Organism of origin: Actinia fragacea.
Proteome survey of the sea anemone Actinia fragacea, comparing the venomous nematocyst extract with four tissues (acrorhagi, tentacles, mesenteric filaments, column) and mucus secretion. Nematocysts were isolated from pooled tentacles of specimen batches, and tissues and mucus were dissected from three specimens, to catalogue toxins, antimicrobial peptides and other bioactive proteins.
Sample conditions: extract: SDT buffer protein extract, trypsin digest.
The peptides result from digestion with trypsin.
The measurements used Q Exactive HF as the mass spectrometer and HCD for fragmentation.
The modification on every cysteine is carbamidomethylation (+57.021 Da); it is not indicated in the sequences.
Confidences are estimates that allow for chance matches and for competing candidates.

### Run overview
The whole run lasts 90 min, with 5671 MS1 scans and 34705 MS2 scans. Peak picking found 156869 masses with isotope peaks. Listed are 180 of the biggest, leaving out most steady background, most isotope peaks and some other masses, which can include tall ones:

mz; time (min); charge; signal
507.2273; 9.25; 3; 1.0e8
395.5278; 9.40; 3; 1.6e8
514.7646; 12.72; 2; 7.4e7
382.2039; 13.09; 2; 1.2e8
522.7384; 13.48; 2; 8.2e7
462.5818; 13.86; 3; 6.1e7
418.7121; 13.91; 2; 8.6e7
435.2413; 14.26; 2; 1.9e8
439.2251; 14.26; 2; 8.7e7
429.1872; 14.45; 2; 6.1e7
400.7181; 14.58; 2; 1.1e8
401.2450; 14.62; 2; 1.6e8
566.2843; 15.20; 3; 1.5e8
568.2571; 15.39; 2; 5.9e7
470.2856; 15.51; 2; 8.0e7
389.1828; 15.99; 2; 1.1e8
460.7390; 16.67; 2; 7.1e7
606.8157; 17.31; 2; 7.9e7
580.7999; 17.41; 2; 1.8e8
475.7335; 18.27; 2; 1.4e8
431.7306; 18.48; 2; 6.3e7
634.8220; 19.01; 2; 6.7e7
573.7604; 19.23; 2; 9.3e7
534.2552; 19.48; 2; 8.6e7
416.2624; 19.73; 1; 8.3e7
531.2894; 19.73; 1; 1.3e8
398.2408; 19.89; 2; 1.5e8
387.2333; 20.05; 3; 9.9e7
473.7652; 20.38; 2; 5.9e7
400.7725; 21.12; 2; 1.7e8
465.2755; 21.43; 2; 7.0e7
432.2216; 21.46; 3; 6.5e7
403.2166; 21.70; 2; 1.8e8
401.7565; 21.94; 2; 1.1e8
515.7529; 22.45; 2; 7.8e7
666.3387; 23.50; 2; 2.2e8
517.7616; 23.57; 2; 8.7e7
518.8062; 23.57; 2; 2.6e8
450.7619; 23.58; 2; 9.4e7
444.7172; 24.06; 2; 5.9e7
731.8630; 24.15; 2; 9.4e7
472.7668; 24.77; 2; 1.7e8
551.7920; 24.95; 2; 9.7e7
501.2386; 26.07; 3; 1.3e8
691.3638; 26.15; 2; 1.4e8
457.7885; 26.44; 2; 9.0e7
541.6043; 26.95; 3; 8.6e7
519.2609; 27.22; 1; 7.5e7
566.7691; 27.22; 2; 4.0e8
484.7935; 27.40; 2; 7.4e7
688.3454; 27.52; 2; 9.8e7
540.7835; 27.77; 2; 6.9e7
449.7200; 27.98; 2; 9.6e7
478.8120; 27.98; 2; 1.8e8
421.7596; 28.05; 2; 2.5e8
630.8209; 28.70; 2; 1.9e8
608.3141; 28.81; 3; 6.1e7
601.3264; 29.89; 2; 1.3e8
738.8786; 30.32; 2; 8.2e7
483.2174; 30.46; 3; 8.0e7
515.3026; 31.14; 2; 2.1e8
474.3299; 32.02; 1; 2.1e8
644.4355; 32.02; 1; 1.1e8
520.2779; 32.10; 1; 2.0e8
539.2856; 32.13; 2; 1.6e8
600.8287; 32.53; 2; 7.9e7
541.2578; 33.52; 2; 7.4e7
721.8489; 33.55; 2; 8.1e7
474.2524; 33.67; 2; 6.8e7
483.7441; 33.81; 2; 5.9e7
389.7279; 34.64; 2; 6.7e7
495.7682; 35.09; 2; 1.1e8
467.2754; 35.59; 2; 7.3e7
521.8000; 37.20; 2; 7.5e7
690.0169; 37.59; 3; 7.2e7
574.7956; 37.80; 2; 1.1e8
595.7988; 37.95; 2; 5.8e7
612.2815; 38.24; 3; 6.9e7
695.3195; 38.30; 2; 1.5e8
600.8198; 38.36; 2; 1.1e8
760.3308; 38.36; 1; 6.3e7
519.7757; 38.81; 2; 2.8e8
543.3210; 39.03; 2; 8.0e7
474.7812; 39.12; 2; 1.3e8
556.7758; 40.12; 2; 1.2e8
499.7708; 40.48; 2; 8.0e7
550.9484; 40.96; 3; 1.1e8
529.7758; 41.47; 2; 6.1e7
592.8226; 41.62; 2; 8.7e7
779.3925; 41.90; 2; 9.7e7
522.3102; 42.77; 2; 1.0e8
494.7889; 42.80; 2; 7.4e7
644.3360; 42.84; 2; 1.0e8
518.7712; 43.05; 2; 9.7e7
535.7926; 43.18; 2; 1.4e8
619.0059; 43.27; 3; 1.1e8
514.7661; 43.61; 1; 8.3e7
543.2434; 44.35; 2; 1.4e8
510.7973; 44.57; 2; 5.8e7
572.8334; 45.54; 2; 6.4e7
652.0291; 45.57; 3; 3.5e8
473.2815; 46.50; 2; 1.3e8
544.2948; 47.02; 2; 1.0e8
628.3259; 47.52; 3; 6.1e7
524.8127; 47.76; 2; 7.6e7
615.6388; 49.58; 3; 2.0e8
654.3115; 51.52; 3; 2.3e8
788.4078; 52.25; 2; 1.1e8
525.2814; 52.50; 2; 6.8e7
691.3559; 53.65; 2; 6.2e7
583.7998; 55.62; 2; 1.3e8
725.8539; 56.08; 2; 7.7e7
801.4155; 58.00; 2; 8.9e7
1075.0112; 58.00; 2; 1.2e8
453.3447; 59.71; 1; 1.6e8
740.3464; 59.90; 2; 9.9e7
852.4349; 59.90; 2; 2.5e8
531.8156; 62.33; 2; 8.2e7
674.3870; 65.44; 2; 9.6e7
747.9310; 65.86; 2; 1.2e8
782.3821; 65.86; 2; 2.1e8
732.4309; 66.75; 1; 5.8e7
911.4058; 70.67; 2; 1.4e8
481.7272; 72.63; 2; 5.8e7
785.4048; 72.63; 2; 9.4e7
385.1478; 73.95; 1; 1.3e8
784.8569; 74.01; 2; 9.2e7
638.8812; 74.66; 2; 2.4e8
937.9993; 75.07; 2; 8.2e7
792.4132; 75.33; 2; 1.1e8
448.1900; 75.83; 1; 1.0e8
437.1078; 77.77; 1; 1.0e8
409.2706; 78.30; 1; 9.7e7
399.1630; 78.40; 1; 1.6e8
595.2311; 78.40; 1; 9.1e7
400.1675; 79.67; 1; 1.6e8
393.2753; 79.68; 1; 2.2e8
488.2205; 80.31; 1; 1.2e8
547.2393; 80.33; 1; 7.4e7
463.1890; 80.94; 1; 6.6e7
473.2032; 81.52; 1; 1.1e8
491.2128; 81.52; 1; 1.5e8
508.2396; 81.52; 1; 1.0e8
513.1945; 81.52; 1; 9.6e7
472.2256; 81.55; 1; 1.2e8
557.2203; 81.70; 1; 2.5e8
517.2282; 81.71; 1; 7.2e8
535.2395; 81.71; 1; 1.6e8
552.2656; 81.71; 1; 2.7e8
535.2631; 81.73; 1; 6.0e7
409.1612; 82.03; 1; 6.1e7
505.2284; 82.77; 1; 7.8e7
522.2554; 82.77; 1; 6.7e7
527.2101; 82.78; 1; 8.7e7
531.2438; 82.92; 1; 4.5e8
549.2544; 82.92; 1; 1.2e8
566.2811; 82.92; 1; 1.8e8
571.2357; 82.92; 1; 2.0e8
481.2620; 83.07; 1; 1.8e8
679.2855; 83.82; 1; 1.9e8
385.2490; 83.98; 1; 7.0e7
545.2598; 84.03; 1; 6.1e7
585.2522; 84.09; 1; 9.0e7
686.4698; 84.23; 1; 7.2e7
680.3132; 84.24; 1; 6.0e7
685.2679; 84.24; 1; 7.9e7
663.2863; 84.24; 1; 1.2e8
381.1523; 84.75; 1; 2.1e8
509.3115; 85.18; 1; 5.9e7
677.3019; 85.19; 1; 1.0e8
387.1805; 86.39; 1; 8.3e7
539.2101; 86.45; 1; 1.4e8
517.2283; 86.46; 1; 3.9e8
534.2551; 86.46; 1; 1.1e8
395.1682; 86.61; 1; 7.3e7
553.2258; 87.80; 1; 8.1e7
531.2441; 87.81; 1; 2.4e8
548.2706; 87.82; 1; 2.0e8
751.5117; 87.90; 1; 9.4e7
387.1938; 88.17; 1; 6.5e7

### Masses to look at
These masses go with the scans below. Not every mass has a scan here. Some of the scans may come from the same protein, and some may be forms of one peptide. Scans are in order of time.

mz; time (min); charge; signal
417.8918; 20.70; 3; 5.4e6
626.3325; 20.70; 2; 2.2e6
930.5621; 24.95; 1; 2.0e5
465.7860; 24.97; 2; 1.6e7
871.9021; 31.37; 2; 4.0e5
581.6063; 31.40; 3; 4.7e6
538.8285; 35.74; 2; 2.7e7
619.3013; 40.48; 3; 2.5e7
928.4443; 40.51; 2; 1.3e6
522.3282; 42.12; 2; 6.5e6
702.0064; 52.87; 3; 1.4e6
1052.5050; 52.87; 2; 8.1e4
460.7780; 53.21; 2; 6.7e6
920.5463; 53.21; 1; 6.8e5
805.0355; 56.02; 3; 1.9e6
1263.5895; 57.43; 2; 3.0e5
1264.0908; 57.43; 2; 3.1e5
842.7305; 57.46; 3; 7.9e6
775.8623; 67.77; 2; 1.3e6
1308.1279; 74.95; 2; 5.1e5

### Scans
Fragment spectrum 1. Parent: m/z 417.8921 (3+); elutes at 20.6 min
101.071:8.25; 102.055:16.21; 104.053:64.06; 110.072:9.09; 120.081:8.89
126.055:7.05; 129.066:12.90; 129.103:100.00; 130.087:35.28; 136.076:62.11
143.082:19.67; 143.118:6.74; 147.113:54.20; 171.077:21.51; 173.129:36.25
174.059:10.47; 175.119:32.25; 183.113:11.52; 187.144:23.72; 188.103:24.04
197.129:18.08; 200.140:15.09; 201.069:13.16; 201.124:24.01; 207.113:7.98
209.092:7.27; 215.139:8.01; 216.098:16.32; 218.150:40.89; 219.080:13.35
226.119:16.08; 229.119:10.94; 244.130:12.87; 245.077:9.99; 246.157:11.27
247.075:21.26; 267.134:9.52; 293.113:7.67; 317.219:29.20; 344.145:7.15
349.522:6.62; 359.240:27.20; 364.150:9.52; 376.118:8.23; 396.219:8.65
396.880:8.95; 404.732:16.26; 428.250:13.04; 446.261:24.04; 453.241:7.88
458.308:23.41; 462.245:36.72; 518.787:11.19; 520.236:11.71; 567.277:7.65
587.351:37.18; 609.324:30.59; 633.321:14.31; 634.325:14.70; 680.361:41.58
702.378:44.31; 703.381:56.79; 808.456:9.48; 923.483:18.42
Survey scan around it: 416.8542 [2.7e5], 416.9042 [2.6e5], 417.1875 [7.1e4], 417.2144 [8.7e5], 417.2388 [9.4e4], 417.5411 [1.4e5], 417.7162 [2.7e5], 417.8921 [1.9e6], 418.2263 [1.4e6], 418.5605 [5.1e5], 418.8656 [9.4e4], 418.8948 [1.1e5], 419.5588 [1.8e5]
What each peak is: 129.103 is y1-18, 136.076 is Y immonium, 147.113 is y1, 680.361 is y6, 218.150 is y2, 462.245 is y8^2, 130.087 is y1-17, 609.324 is y5, 317.219 is y3, 188.103 is a2, 446.261 is y4, 201.124 is y2-17, 923.483 is y8, 216.098 is b2, 404.732 is y7^2, 102.055 is E immonium, 200.140 is y2-18, 428.250 is y4-18, 518.787 is y9^2, 364.150 is internal AYE, 808.456 is y7, 396.219 is y7-17^2, 453.241 is y8-18^2
Match: NTIDKAYEVAK
ID confidence: 99%
Source protein: Chitinase-3-like protein 1 (LOC116288313, A0A6P8H3L0, Actinia tenebrosa)

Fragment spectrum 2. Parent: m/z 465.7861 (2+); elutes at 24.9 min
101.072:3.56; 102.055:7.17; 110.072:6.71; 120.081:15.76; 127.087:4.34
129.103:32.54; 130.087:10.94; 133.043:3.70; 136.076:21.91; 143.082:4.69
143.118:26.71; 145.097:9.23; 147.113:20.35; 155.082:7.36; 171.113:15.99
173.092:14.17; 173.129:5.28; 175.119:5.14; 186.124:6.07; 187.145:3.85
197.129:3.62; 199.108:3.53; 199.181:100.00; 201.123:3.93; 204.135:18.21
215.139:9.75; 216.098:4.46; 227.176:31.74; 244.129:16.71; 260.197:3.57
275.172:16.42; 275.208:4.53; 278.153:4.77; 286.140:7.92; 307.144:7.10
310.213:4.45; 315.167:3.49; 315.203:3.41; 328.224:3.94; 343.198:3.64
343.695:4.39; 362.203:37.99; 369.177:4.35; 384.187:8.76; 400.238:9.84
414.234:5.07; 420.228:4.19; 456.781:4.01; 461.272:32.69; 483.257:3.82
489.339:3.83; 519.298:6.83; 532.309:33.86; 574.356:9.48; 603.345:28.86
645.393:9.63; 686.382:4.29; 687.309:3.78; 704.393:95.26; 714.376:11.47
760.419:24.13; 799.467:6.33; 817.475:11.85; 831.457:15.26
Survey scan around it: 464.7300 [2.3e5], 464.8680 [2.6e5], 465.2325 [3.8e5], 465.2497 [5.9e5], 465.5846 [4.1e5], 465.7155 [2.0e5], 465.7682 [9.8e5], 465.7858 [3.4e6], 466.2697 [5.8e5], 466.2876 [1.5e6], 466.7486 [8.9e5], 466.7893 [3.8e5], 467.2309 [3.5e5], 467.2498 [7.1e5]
What each peak is: 199.181 is a2, 704.393 is y8, 362.203 is y4, 532.309 is y6, 461.272 is y5, 129.103 is y1-18, 227.176 is b2, 603.345 is y7, 143.118 is internal AV-28, 147.113 is y1, 204.135 is y2, 244.129 is internal TAA, 275.172 is y3, 171.113 is internal AV, 173.092 is internal TA, 817.475 is y9, 130.087 is y1-17, 400.238 is y9-18^2, 215.139 is internal LT, 145.097 is internal TA-28, 155.082 is internal TA-18, 799.467 is y9-18, 186.124 is y2-18, 143.082 is internal AA, 216.098 is internal SAG, 310.213 is b3-18, 343.695 is y8-18^2, 686.382 is y8-18, 456.781 is precursor-18^2, 328.224 is b3, 187.145 is internal LT-28, 343.198 is internal TAAV, 197.129 is internal LT-18, 315.167 is internal VSAG
Match: LLTAAVSAGK
ID confidence: 99%
Source protein: Chitinase-3-like protein 1 (LOC116288313, A0A6P8H3L0, Actinia tenebrosa)

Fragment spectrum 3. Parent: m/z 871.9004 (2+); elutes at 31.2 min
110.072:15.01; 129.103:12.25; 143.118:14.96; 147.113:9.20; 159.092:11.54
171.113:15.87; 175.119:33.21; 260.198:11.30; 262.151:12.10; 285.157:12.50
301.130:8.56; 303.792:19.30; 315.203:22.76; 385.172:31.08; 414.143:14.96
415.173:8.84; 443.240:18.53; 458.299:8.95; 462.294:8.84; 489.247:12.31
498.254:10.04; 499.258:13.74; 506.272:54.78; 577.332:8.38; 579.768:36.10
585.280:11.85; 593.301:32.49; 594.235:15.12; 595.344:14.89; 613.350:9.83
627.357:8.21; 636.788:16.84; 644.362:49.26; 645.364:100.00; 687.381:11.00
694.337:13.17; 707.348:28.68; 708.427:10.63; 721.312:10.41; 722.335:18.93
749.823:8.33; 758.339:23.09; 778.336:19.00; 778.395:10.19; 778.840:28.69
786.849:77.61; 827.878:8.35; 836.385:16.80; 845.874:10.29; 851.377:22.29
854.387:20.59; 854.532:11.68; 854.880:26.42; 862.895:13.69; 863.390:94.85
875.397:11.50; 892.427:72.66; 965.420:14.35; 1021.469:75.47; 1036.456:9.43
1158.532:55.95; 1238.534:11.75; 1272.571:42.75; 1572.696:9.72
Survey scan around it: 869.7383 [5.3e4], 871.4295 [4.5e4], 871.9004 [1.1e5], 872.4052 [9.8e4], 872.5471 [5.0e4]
What each peak is: 863.390 is precursor-17^2, 786.849 is y14^2, 1021.469 is y9, 892.427 is y8, 1158.532 is y10, 506.272 is y4, 1272.571 is y11, 579.768 is y10^2, 175.119 is y1, 593.301 is y5, 778.840 is y14-17^2 isotope, 707.348 is y6, 758.339 is y13^2, 851.377 is b8, 778.336 is y14-17^2, 722.335 is b7, 636.788 is y11^2, 836.385 is y15^2, 171.113 is b2, 110.072 is H immonium, 143.118 is a2, 965.420 is b9, 862.895 is precursor-18^2, 694.337 is a7, 285.157 is b4, 489.247 is y4-17, 262.151 is y2, 585.280 is b6, 159.092 is W immonium, 875.397 is y8-17, 721.312 is y12-17^2, 778.395 is y7, 1572.696 is y14, 1036.456 is b10, 415.173 is internal GGWN, 301.130 is internal WN, 827.878 is y15-17^2, 749.823 is y13-17^2
Match: AVGGWNHENANSPFSR
ID confidence: 99%
Source protein: Chitinase-3-like protein 1 (LOC116288313, A0A6P8H3L0, Actinia tenebrosa)

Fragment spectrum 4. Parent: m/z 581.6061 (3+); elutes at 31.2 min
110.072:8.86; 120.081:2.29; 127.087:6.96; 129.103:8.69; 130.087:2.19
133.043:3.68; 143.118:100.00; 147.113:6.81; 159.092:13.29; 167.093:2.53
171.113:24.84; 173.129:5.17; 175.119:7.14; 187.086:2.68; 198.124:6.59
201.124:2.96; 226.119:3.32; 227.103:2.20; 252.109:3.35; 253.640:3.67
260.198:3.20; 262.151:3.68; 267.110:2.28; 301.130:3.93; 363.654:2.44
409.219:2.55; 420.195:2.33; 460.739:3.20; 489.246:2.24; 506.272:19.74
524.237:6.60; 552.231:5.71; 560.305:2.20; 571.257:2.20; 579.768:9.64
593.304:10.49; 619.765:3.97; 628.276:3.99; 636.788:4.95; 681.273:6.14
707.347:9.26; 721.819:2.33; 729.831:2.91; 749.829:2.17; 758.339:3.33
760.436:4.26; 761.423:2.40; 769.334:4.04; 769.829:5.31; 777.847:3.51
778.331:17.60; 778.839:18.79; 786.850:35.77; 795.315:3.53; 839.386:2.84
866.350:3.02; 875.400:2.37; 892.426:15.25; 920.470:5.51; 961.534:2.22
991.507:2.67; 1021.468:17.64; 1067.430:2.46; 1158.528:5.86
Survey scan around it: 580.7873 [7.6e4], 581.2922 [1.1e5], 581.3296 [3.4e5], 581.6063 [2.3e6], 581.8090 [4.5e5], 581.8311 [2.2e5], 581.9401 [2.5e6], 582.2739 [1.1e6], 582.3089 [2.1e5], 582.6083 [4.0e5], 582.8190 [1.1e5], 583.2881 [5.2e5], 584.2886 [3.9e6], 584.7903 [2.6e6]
Same neutral mass as scan 3, in a different charge state and at about the same time. The peaks in common include scan 3's y6, y8, y9, y10, y10^2, y11^2, y13^2 and y14^2.
What each peak is: 143.118 is a2, 786.850 is y14^2, 171.113 is b2, 506.272 is y4, 778.839 is y14-17^2 isotope, 1021.468 is y9, 778.331 is y14-17^2, 892.426 is y8, 159.092 is W immonium, 593.304 is y5, 579.768 is y10^2, 707.347 is y6, 110.072 is H immonium, 175.119 is y1, 1158.528 is y10, 636.788 is y11^2, 628.276 is y11-17^2, 301.130 is internal WN, 262.151 is y2, 253.640 is y4^2, 777.847 is y14-18^2, 252.109 is internal NH, 758.339 is y13^2, 729.831 is y12^2, 409.219 is y3, 875.400 is y8-17, 120.081 is F immonium, 267.110 is internal HE, 489.246 is y4-17, 571.257 is y10-17^2, 749.829 is y13-17^2
Match: AVGGWNHENANSPFSR
ID confidence: 99%
Source protein: Chitinase-3-like protein 1 (LOC116288313, A0A6P8H3L0, Actinia tenebrosa)

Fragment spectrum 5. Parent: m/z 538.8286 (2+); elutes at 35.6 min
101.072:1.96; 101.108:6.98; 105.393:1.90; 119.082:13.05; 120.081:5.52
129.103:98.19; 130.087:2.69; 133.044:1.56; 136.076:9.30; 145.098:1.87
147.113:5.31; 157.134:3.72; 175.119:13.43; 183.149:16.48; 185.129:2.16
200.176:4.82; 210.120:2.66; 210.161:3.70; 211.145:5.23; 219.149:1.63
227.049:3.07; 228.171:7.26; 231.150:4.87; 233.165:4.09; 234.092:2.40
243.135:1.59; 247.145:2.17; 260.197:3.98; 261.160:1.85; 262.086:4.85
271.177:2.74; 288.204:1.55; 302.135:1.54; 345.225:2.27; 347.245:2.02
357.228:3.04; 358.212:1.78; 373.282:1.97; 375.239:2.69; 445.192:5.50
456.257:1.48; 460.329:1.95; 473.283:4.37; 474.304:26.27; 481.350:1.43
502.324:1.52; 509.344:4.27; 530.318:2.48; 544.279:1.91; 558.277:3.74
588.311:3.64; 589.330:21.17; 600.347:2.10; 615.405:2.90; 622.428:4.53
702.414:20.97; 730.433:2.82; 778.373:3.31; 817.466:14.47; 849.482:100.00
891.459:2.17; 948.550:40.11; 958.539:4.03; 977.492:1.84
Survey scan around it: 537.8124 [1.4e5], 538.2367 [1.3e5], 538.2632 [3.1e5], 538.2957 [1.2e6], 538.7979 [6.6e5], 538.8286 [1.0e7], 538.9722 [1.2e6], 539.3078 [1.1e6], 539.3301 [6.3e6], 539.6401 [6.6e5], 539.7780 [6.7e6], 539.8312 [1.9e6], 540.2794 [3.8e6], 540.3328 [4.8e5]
What each peak is: 849.482 is y7, 948.550 is y8, 474.304 is y4, 589.330 is y5, 702.414 is y6, 175.119 is y1, 228.171 is b2, 101.108 is a1, 120.081 is F immonium, 211.145 is b2-17, 200.176 is a2, 233.165 is internal FI-28, 210.161 is b2-18, 357.228 is b3-18, 271.177 is y2-17, 375.239 is b3, 530.318 is precursor-17^2, 247.145 is internal VF, 347.245 is a3, 261.160 is internal FI, 358.212 is b3-17, 219.149 is internal VF-28, 288.204 is y2, 302.135 is internal DSV
Match: KVFIDSVIR
ID confidence: 99%
Source protein: Chitinase-3-like protein 1 (LOC116288313, A0A6P8H3L0, Actinia tenebrosa)
Further peaks fit a co-eluting peptide: TCSDLEIIK/2 at m/z 539.78, with 147.113 is y1, 260.197 is y2, 262.086 is b2, 373.282 is y3, 502.324 is y4, 615.405 is y5, 730.433 is y6, 817.466 is y7, 977.492 is y8

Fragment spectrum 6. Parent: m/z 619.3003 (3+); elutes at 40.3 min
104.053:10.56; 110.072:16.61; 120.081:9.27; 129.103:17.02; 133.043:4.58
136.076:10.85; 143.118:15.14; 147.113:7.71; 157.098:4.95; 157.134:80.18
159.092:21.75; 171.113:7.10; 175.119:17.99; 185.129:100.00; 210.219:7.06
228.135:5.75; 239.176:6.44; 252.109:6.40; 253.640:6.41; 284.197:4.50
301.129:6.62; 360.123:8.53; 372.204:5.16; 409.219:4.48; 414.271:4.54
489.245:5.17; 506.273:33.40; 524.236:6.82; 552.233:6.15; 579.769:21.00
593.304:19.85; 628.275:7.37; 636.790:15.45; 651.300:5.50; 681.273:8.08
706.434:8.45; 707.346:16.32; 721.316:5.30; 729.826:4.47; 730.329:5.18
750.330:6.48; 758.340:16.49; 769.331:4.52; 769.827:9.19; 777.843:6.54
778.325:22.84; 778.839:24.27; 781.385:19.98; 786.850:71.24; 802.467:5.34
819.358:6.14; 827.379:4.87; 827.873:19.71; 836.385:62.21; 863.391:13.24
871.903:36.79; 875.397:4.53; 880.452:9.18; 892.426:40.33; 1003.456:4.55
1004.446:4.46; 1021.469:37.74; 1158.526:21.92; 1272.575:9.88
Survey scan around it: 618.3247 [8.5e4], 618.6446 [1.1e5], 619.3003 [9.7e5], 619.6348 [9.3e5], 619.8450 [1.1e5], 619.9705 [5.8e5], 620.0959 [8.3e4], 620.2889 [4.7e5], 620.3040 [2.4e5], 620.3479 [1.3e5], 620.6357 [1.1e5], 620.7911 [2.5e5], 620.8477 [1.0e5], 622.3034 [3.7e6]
Compared with scan 4, the neutral mass is about 113.08 Da heavier. Shared peaks include scan 4's y8, y9, y10, y10^2, y11^2, y12^2, y13^2 and y14^2. Shifted by that mass: scan 4's b2 to 284.197 (b3 here).
What each peak is: 185.129 is b2, 157.134 is a2, 786.850 is y14^2, 836.385 is y15^2, 892.426 is y8, 1021.469 is y9, 871.903 is y16^2, 506.273 is y4, 1158.526 is y10, 159.092 is W immonium, 579.769 is y10^2, 593.304 is y5, 827.873 is y15-17^2, 175.119 is y1, 129.103 is internal VG-28, 110.072 is H immonium, 758.340 is y13^2, 707.346 is y6, 636.790 is y11^2, 143.118 is internal AV-28, 863.391 is y16-17^2, 1272.575 is y11, 120.081 is F immonium, 628.275 is y11-17^2, 171.113 is internal AV, 301.129 is internal WN, 777.843 is y14-18^2, 253.640 is y4^2, 252.109 is internal NH, 228.135 is internal AVG, 721.316 is y12-17^2, 730.329 is y12^2 isotope, 489.245 is y4-17, 157.098 is internal VG, 827.379 is y15-18^2, 1003.456 is y9-18, 875.397 is y8-17, 284.197 is b3, 409.219 is y3, 729.826 is y12^2, 1004.446 is y9-17
Match: IAVGGWNHENANSPFSR
ID confidence: 99%
Source protein: Chitinase-3-like protein 1 (LOC116288313, A0A6P8H3L0, Actinia tenebrosa)

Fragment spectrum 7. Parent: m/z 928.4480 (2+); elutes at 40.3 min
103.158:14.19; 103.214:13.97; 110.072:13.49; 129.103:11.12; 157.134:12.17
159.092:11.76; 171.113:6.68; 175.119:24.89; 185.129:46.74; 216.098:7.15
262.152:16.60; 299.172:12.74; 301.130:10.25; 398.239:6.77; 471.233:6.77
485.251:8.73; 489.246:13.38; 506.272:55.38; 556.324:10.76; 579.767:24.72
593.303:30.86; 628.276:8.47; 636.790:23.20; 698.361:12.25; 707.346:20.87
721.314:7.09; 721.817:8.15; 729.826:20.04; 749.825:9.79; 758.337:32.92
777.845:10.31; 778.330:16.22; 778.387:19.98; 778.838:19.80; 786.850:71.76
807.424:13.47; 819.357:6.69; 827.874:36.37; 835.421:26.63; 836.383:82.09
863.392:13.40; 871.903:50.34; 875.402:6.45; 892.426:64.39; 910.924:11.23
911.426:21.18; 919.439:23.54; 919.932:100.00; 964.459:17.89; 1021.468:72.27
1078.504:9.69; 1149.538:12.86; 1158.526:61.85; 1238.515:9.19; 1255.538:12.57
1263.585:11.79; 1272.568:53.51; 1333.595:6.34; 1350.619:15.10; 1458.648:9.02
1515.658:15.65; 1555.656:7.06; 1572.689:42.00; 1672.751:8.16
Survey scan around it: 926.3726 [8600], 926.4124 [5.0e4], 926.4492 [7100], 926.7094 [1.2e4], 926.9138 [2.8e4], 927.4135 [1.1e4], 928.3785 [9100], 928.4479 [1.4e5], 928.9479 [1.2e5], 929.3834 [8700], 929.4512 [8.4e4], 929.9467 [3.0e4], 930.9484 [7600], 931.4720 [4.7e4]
Same neutral mass as scan 6, at another charge and at about the same time. The peaks in common include scan 6's y10^2, y11, y11^2, y12^2, y13^2, y14^2, y15^2 and y16^2.
What each peak is: 919.932 is precursor-17^2, 836.383 is y15^2, 1021.468 is y9, 786.850 is y14^2, 892.426 is y8, 1158.526 is y10, 506.272 is y4, 1272.568 is y11, 871.903 is y16^2, 185.129 is b2, 1572.689 is y14, 827.874 is y15-17^2, 758.337 is y13^2, 593.303 is y5, 835.421 is b8, 175.119 is y1, 579.767 is y10^2, 919.439 is precursor-18^2, 636.790 is y11^2, 707.346 is y6, 729.826 is y12^2, 778.387 is y7, 778.838 is y14-17^2 isotope, 964.459 is b9, 262.152 is y2, 778.330 is y14-17^2, 1515.658 is y13, 1350.619 is b13, 110.072 is H immonium, 807.424 is a8, 863.392 is y16-17^2, 489.246 is y4-17, 1149.538 is b11, 1255.538 is y11-17, 698.361 is b7, 157.134 is a2, 1263.585 is b12, 159.092 is W immonium, 777.845 is y14-18^2, 301.130 is internal WN, 749.825 is y13-17^2, 1078.504 is b10, 1458.648 is y12, 628.276 is y11-17^2, 721.817 is y12-17^2 isotope, 721.314 is y12-17^2, 1555.656 is y14-17, 398.239 is b5, 171.113 is internal AV, 875.402 is y8-17, 1333.595 is b13-17
Match: IAVGGWNHENANSPFSR
ID confidence: 99%
Source protein: Chitinase-3-like protein 1 (LOC116288313, A0A6P8H3L0, Actinia tenebrosa)

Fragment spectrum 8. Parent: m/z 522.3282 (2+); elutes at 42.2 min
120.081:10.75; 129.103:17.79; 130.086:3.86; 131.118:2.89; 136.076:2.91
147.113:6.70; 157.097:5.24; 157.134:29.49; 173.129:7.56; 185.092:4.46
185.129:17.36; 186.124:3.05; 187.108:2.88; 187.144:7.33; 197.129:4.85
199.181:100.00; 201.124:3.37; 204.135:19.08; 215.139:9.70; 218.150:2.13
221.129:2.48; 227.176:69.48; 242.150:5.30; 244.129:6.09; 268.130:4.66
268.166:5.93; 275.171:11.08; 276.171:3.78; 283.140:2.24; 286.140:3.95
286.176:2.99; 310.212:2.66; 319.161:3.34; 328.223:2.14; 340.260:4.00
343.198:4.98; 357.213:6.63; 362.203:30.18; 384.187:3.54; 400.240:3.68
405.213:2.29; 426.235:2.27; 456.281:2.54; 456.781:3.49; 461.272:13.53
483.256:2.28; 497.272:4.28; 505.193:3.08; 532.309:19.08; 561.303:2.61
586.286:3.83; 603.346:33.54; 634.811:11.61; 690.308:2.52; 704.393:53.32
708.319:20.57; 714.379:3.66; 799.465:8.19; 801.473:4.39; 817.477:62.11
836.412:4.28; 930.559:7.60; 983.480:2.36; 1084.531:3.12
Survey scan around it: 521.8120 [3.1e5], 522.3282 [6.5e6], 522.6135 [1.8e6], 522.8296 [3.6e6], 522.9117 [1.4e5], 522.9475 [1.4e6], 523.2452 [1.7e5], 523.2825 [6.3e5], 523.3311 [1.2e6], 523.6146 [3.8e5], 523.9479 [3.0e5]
Relative to scan 2, the neutral mass is about 113.08 Da heavier. Shared peaks include that scan's y2, y3, y4, y5, y6, y7, y8 and y9.
What each peak is: 199.181 is a2, 227.176 is b2, 817.477 is y9, 704.393 is y8, 603.346 is y7, 362.203 is y4, 204.135 is y2, 532.309 is y6, 129.103 is y1-18, 461.272 is y5, 275.171 is y3, 215.139 is internal LT, 799.465 is y9-18, 930.559 is y10, 187.144 is internal LT-28, 147.113 is y1, 357.213 is internal LTAA, 244.129 is internal TAA, 268.166 is internal LTA-18, 242.150 is internal AAV, 343.198 is internal TAAV, 197.129 is internal LT-18, 340.260 is b3, 130.086 is y1-17, 400.240 is y9-18^2, 456.781 is y10-18^2, 186.124 is y2-18, 286.176 is internal LTA, 187.108 is y2-17, 310.212 is internal LLT-18, 328.223 is internal LLT
Match: LLLTAAVSAGK
ID confidence: 99%
Source protein: Chitinase-3-like protein 1 (LOC116288313, A0A6P8H3L0, Actinia tenebrosa)

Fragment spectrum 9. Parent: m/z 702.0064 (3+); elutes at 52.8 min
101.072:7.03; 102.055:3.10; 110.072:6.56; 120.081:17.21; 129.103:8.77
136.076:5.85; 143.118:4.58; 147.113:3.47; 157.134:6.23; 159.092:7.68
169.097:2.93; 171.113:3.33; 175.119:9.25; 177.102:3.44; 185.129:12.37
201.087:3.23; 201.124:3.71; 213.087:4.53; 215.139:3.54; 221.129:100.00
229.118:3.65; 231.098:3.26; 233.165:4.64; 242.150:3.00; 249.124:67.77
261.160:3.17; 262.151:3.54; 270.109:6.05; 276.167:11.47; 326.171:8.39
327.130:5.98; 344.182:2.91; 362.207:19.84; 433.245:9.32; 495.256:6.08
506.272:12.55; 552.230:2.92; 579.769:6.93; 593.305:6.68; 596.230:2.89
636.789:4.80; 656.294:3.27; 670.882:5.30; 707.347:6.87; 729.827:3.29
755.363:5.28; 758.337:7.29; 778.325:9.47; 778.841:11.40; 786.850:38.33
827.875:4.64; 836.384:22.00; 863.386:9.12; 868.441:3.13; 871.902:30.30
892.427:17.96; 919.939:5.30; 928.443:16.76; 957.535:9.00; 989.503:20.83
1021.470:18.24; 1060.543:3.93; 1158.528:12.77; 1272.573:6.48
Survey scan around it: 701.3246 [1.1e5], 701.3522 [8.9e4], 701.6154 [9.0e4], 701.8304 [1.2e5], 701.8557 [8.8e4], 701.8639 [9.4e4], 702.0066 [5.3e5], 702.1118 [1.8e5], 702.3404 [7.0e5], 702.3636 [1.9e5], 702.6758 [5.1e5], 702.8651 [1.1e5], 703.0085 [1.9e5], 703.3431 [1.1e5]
Against scan 7, the neutral mass is about 248.12 Da heavier. The peaks in common include scan 7's y10^2, y11, y11^2, y12^2, y13^2, y14^2, y15^2 and y16^2. Moved by the same mass: scan 7's b2 to 433.245 (b4 here).
What each peak is: 221.129 is a2, 249.124 is b2, 786.850 is y14^2, 871.902 is y16^2, 836.384 is y15^2, 362.207 is b3, 1021.470 is y9, 892.427 is y8, 120.081 is F immonium, 928.443 is y17^2, 1158.528 is y10, 506.272 is y4, 185.129 is internal IA, 433.245 is b4, 175.119 is y1, 863.386 is y16-17^2, 159.092 is W immonium, 758.337 is y13^2, 579.769 is y10^2, 707.347 is y6, 593.305 is y5, 110.072 is H immonium, 1272.573 is y11, 157.134 is internal IA-28, 919.939 is y17-17^2, 636.789 is y11^2, 233.165 is internal FI-28, 827.875 is y15-17^2, 143.118 is internal AV-28, 262.151 is y2, 171.113 is internal AV, 729.827 is y12^2, 261.160 is internal FI, 102.055 is E immonium
Match: TFIAVGGWNHENANSPFSR
ID confidence: 99%
Source protein: Chitinase-3-like protein 1 (LOC116288313, A0A6P8H3L0, Actinia tenebrosa)

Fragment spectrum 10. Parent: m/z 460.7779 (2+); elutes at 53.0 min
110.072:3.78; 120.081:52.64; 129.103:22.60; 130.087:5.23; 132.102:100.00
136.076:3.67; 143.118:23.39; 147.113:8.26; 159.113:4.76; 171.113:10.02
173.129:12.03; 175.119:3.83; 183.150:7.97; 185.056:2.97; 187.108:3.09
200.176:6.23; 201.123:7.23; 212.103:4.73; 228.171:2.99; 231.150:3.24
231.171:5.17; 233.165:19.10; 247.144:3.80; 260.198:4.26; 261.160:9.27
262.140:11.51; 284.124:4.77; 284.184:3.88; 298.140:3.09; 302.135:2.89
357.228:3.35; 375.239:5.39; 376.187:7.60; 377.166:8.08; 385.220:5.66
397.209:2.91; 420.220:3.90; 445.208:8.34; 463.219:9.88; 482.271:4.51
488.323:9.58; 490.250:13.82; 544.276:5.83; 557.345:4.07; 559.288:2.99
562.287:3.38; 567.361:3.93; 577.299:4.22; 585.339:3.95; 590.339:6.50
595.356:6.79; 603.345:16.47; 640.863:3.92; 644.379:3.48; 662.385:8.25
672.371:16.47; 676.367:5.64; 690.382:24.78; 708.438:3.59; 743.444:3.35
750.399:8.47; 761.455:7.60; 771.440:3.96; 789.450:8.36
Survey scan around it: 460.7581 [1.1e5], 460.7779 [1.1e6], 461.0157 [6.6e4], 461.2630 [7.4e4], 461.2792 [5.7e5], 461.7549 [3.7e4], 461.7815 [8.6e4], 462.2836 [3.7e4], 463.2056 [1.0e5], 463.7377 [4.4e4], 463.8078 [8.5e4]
Relative to scan 5, the neutral mass is about 156.10 Da lighter. Shared peaks include that scan's b2 and b3. Moved by the same mass: that scan's y2 to 132.102 (y1 here).
What each peak is: 132.102 is y1, 120.081 is F immonium, 690.382 is b6, 233.165 is internal FI-28, 603.345 is b5, 672.371 is b6-18, 463.219 is internal FIDS, 488.323 is b4, 261.160 is internal FI, 789.450 is b7, 662.385 is a6, 376.187 is internal FID, 761.455 is a7, 200.176 is a2, 375.239 is b3, 231.171 is y2, 284.124 is internal DSV-18, 159.113 is internal SV-28, 771.440 is b7-18, 585.339 is b5-18, 247.144 is internal VF, 357.228 is b3-18, 187.108 is internal SV, 228.171 is b2, 302.135 is internal DSV
Match: KVFIDSVI
ID confidence: 99%
Source protein: Chitinase-3-like protein 1 (LOC116288313, A0A6P8H3L0, Actinia tenebrosa)

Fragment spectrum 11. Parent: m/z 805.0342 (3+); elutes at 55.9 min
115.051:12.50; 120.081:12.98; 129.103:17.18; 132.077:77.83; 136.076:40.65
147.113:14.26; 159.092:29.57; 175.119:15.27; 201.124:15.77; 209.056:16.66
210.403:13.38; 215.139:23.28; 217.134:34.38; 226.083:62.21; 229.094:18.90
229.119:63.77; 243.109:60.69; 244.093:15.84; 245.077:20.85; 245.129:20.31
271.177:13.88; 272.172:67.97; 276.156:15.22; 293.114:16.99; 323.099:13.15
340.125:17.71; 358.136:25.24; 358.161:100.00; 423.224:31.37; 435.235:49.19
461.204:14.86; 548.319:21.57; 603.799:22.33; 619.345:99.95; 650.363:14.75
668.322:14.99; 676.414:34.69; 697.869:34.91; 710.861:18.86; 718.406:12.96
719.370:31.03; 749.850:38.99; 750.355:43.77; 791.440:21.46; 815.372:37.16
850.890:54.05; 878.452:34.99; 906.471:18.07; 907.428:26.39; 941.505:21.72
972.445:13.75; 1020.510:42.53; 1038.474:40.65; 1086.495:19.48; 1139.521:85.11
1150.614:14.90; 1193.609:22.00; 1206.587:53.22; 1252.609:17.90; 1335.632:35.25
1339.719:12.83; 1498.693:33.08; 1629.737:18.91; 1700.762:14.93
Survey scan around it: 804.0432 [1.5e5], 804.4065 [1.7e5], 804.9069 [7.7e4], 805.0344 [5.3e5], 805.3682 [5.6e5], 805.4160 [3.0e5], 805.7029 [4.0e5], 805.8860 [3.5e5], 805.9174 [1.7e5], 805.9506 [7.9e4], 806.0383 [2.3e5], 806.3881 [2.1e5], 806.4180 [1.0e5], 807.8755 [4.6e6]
What each peak is: 272.172 is y2, 226.083 is b2-17, 243.109 is b2, 850.890 is y13^2, 1206.587 is y9, 435.235 is y3, 750.355 is y11^2 isotope, 1020.510 is y8, 136.076 is Y immonium, 749.850 is y11^2, 815.372 is y12^2, 1335.632 is y10, 676.414 is y5, 1498.693 is y11, 159.092 is W immonium, 907.428 is y14^2, 358.136 is internal NNE, 603.799 is y9^2, 548.319 is y4, 791.440 is y6, 1629.737 is y12, 229.094 is internal NN, 906.471 is y7, 340.125 is b3-17, 293.114 is internal YE, 244.093 is internal NE, 175.119 is y1, 668.322 is y10^2, 1700.762 is y13
Match: NQNNELAMYEWNDDKLYPR
ID confidence: 99%
Source protein: Chitinase-3-like protein 1 (LOC116288313, A0A6P8H3L0, Actinia tenebrosa)

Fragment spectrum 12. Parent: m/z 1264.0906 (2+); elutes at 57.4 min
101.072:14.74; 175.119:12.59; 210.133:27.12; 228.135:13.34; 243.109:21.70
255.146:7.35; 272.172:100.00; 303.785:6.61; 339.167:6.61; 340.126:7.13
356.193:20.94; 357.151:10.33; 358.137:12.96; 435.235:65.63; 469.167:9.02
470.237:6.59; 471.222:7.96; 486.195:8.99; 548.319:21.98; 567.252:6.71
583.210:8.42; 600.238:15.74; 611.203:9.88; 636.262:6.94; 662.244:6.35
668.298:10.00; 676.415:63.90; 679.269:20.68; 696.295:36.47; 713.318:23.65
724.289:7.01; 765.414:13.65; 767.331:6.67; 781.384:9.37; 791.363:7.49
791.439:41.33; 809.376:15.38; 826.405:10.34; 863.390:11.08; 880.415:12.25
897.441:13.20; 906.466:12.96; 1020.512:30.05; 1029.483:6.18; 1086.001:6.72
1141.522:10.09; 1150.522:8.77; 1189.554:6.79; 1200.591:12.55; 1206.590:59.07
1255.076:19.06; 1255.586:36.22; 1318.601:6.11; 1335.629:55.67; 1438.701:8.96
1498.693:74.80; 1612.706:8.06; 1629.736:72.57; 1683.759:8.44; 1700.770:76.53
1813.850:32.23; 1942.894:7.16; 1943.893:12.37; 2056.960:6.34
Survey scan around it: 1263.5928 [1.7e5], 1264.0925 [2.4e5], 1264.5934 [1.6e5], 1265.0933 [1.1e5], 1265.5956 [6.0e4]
What each peak is: 272.172 is y2, 1700.770 is y13, 1498.693 is y11, 1629.736 is y12, 435.235 is y3, 676.415 is y5, 1206.590 is y9, 1335.629 is y10, 791.439 is y6, 696.295 is b6-17, 1255.586 is precursor-17^2 isotope, 1813.850 is y14, 1020.512 is y8, 713.318 is b6, 548.319 is y4, 243.109 is internal NQ, 356.193 is b3, 1255.076 is precursor-17^2, 809.376 is b7-17, 101.072 is Q immonium, 228.135 is b2, 897.441 is b8, 358.137 is internal NNE, 906.466 is y7, 175.119 is y1, 1943.893 is y15 isotope, 880.415 is b8-17, 826.405 is b7, 357.151 is internal NQN, 1141.522 is y18-17^2, 486.195 is internal QNNE, 1683.759 is y13-17, 1612.706 is y12-17, 471.222 is internal NNEL, 255.146 is y2-17, 1942.894 is y15, 340.126 is internal NNE-18, 1189.554 is y9-17, 1086.001 is y17^2, 567.252 is b5-17, 339.167 is b3-17, 470.237 is b4, 2056.960 is y16, 1318.601 is y10-17
Match: INQNNELAMYEWNDDKLYPR isolated at M+1
ID confidence: 99%
Source protein: Chitinase-3-like protein 1 (LOC116288313, A0A6P8H3L0, Actinia tenebrosa)

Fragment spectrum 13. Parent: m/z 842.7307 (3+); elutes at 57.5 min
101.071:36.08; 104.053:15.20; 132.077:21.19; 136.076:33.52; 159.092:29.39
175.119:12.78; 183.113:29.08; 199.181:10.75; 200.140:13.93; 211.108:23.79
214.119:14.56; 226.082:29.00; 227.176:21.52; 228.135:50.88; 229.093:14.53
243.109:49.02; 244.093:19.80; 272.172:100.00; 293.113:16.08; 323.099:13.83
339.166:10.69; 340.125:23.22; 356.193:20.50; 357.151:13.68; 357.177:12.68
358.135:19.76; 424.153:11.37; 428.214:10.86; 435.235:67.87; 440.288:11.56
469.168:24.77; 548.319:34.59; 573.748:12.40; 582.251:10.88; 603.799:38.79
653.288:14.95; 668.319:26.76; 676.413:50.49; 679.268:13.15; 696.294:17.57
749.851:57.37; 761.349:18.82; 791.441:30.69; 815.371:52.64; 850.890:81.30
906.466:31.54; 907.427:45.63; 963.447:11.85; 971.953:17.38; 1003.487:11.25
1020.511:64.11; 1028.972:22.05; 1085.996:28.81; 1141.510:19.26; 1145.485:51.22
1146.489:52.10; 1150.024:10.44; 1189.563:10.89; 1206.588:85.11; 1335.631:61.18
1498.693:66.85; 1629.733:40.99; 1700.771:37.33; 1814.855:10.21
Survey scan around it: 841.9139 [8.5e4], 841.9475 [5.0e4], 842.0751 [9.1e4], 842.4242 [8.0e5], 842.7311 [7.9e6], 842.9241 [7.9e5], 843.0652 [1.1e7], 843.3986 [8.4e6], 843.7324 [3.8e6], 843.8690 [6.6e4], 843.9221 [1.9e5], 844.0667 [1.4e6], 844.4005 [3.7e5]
Relative to scan 11, the neutral mass is about 113.09 Da heavier. The peaks in common include that scan's y10^2, y11, y11^2, y12, y12^2, y13, y13^2 and y14^2. Moved by the same mass: that scan's b2 to 356.193 (b3 here).
What each peak is: 272.172 is y2, 1206.588 is y9, 850.890 is y13^2, 435.235 is y3, 1498.693 is y11, 1020.511 is y8, 1335.631 is y10, 749.851 is y11^2, 815.371 is y12^2, 228.135 is b2, 676.413 is y5, 243.109 is internal NQ, 907.427 is y14^2, 1629.733 is y12, 603.799 is y9^2, 1700.771 is y13, 101.071 is Q immonium, 548.319 is y4, 136.076 is Y immonium, 906.466 is y7, 791.441 is y6, 159.092 is W immonium, 226.082 is internal NE-18, 1085.996 is y17^2, 668.319 is y10^2, 211.108 is b2-17, 340.125 is internal NNE-18, 1028.972 is y16^2, 356.193 is b3, 244.093 is internal NE, 358.135 is internal NNE, 1141.510 is y18-17^2, 696.294 is b6-17, 971.953 is y15^2, 293.113 is internal YE, 104.053 is M immonium, 229.093 is internal NN, 200.140 is a2, 357.151 is internal NQN, 175.119 is y1, 357.177 is internal NEL, 963.447 is y15-17^2, 424.153 is internal MYE, 1003.487 is y8-17, 1189.563 is y9-17, 428.214 is internal NELA, 339.166 is b3-17, 1150.024 is y18^2
Match: INQNNELAMYEWNDDKLYPR
ID confidence: 99%
Source protein: Chitinase-3-like protein 1 (LOC116288313, A0A6P8H3L0, Actinia tenebrosa)

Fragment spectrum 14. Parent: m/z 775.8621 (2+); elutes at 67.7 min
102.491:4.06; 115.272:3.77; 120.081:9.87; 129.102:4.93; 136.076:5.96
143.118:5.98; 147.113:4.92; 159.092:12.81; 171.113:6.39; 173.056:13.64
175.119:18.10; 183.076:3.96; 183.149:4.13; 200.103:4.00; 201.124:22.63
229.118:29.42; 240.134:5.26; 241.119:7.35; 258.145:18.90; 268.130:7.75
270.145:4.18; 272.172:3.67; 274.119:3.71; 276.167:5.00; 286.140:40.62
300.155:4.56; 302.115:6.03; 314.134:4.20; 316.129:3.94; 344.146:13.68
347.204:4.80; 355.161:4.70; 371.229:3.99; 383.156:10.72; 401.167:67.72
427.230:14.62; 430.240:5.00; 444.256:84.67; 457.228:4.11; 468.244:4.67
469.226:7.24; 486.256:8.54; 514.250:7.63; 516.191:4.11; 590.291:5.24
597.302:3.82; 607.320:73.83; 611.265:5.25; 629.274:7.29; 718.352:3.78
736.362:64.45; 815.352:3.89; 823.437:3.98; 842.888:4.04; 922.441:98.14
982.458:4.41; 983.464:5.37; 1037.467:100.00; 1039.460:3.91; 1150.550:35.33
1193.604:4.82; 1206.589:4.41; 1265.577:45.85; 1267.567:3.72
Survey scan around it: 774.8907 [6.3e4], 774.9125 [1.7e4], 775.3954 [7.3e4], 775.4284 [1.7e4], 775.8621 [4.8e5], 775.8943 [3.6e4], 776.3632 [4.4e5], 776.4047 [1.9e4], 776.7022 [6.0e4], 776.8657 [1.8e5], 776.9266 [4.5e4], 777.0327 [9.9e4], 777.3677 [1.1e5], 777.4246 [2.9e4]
What each peak is: 1037.467 is y8, 922.441 is y7, 444.256 is y4, 607.320 is y5, 401.167 is b4, 736.362 is y6, 1265.577 is y10, 286.140 is b3, 1150.550 is y9, 229.118 is internal LD, 201.124 is internal LD-28, 258.145 is a3, 175.119 is y1, 427.230 is y4-17, 344.146 is internal DLD, 173.056 is b2, 159.092 is W immonium, 383.156 is b4-18, 486.256 is a5, 268.130 is b3-18, 514.250 is b5, 629.274 is b6, 171.113 is internal GL, 302.115 is internal DW, 143.118 is internal GL-28, 136.076 is Y immonium, 611.265 is b6-18, 590.291 is y5-17, 276.167 is y2, 347.204 is y3, 270.145 is internal PAT, 457.228 is internal LDLD, 316.129 is internal WE, 815.352 is b7, 718.352 is y12^2, 274.119 is internal DW-28
Match: DGLDLDWEYPATR
ID confidence: 99%
Source protein: Chitinase-3-like protein 1 (LOC116288313, A0A6P8H3L0, Actinia tenebrosa)

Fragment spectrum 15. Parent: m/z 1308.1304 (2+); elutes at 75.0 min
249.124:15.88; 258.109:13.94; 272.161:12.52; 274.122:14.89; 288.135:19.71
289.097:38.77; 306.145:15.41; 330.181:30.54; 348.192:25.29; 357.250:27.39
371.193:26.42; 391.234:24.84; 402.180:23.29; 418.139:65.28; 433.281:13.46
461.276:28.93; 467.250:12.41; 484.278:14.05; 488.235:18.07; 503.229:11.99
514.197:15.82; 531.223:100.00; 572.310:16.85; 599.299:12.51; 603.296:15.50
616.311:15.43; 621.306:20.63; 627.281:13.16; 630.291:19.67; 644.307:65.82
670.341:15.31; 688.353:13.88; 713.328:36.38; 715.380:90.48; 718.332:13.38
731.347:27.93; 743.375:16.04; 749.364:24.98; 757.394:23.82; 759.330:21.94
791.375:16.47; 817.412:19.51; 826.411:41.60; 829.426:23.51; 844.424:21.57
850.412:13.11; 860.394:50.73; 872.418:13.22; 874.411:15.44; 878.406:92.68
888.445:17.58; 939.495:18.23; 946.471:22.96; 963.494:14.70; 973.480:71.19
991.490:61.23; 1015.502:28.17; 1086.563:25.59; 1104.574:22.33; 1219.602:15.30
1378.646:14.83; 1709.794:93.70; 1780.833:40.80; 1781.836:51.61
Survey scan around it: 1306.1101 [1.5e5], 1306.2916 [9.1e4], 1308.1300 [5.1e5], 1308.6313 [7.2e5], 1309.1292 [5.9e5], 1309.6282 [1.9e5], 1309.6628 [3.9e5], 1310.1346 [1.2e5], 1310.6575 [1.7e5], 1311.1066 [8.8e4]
What each peak is: 531.223 is internal LCQE, 878.406 is b7, 973.480 is y9, 418.139 is internal CQE, 991.490 is b8, 860.394 is b7-18, 330.181 is b3-18, 461.276 is b4, 731.347 is b6-18, 371.193 is internal QEL, 348.192 is b3, 749.364 is b6, 402.180 is internal LCQ, 621.306 is b5, 249.124 is b2, 603.296 is b5-18, 963.494 is a8, 258.109 is internal AEG, 433.281 is a4, 850.412 is a7
Match: FTVLCQELM[Oxidation]N[Deamidated]AFVAEGQSSGRPR isolated at M+1
ID confidence: 35%
Also possible: FTVLCQELM[Oxidation]NAFVAEGQSSGRPR isolated at M+2 (30%); FTVLCQELMNAFVAEGQSSGRP[Oxidation]R isolated at M+2 (25%)
Source protein: Chitinase-3-like protein 1 (LOC116288313, A0A6P8H3L0, Actinia tenebrosa)

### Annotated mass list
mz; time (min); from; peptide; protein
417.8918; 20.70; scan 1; NTIDKAYEVAK; Chitinase-3-like protein 1 (A0A6P8H3L0)
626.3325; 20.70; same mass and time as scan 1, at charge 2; NTIDKAYEVAK; Chitinase-3-like protein 1 (A0A6P8H3L0)
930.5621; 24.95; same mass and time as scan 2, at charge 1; LLTAAVSAGK; Chitinase-3-like protein 1 (A0A6P8H3L0)
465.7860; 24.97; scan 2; LLTAAVSAGK; Chitinase-3-like protein 1 (A0A6P8H3L0)
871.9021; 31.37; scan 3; AVGGWNHENANSPFSR; Chitinase-3-like protein 1 (A0A6P8H3L0)
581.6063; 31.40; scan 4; AVGGWNHENANSPFSR; Chitinase-3-like protein 1 (A0A6P8H3L0)
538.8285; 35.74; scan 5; KVFIDSVIR; Chitinase-3-like protein 1 (A0A6P8H3L0)
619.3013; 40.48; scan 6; IAVGGWNHENANSPFSR; Chitinase-3-like protein 1 (A0A6P8H3L0)
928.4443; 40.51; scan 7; IAVGGWNHENANSPFSR; Chitinase-3-like protein 1 (A0A6P8H3L0)
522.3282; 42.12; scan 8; LLLTAAVSAGK; Chitinase-3-like protein 1 (A0A6P8H3L0)
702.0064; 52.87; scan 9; TFIAVGGWNHENANSPFSR; Chitinase-3-like protein 1 (A0A6P8H3L0)
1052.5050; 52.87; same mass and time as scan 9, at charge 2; TFIAVGGWNHENANSPFSR; Chitinase-3-like protein 1 (A0A6P8H3L0)
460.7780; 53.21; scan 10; KVFIDSVI; Chitinase-3-like protein 1 (A0A6P8H3L0)
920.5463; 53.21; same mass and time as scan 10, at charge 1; KVFIDSVI; Chitinase-3-like protein 1 (A0A6P8H3L0)
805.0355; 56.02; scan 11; NQNNELAMYEWNDDKLYPR; Chitinase-3-like protein 1 (A0A6P8H3L0)
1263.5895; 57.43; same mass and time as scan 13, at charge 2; INQNNELAMYEWNDDKLYPR; Chitinase-3-like protein 1 (A0A6P8H3L0)
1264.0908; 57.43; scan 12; INQNNELAMYEWNDDKLYPR isolated at M+1; Chitinase-3-like protein 1 (A0A6P8H3L0)
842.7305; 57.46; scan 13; INQNNELAMYEWNDDKLYPR; Chitinase-3-like protein 1 (A0A6P8H3L0)
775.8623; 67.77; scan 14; DGLDLDWEYPATR; Chitinase-3-like protein 1 (A0A6P8H3L0)
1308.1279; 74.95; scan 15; FTVLCQELM[Oxidation]N[Deamidated]AFVAEGQSSGRPR isolated at M+1 (modification uncertain); Chitinase-3-like protein 1 (A0A6P8H3L0)

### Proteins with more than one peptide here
- Scans 1, 2, 3, 4, 5, 6, 7, 8, 9, 10, 11, 12, 13, 14 and 15: 12 peptides of Chitinase-3-like protein 1 (LOC116288313, A0A6P8H3L0, Actinia tenebrosa). These scans cover residues 58-77, 90-108, 117-125, 133-145 and 156-200 of its 471 residues.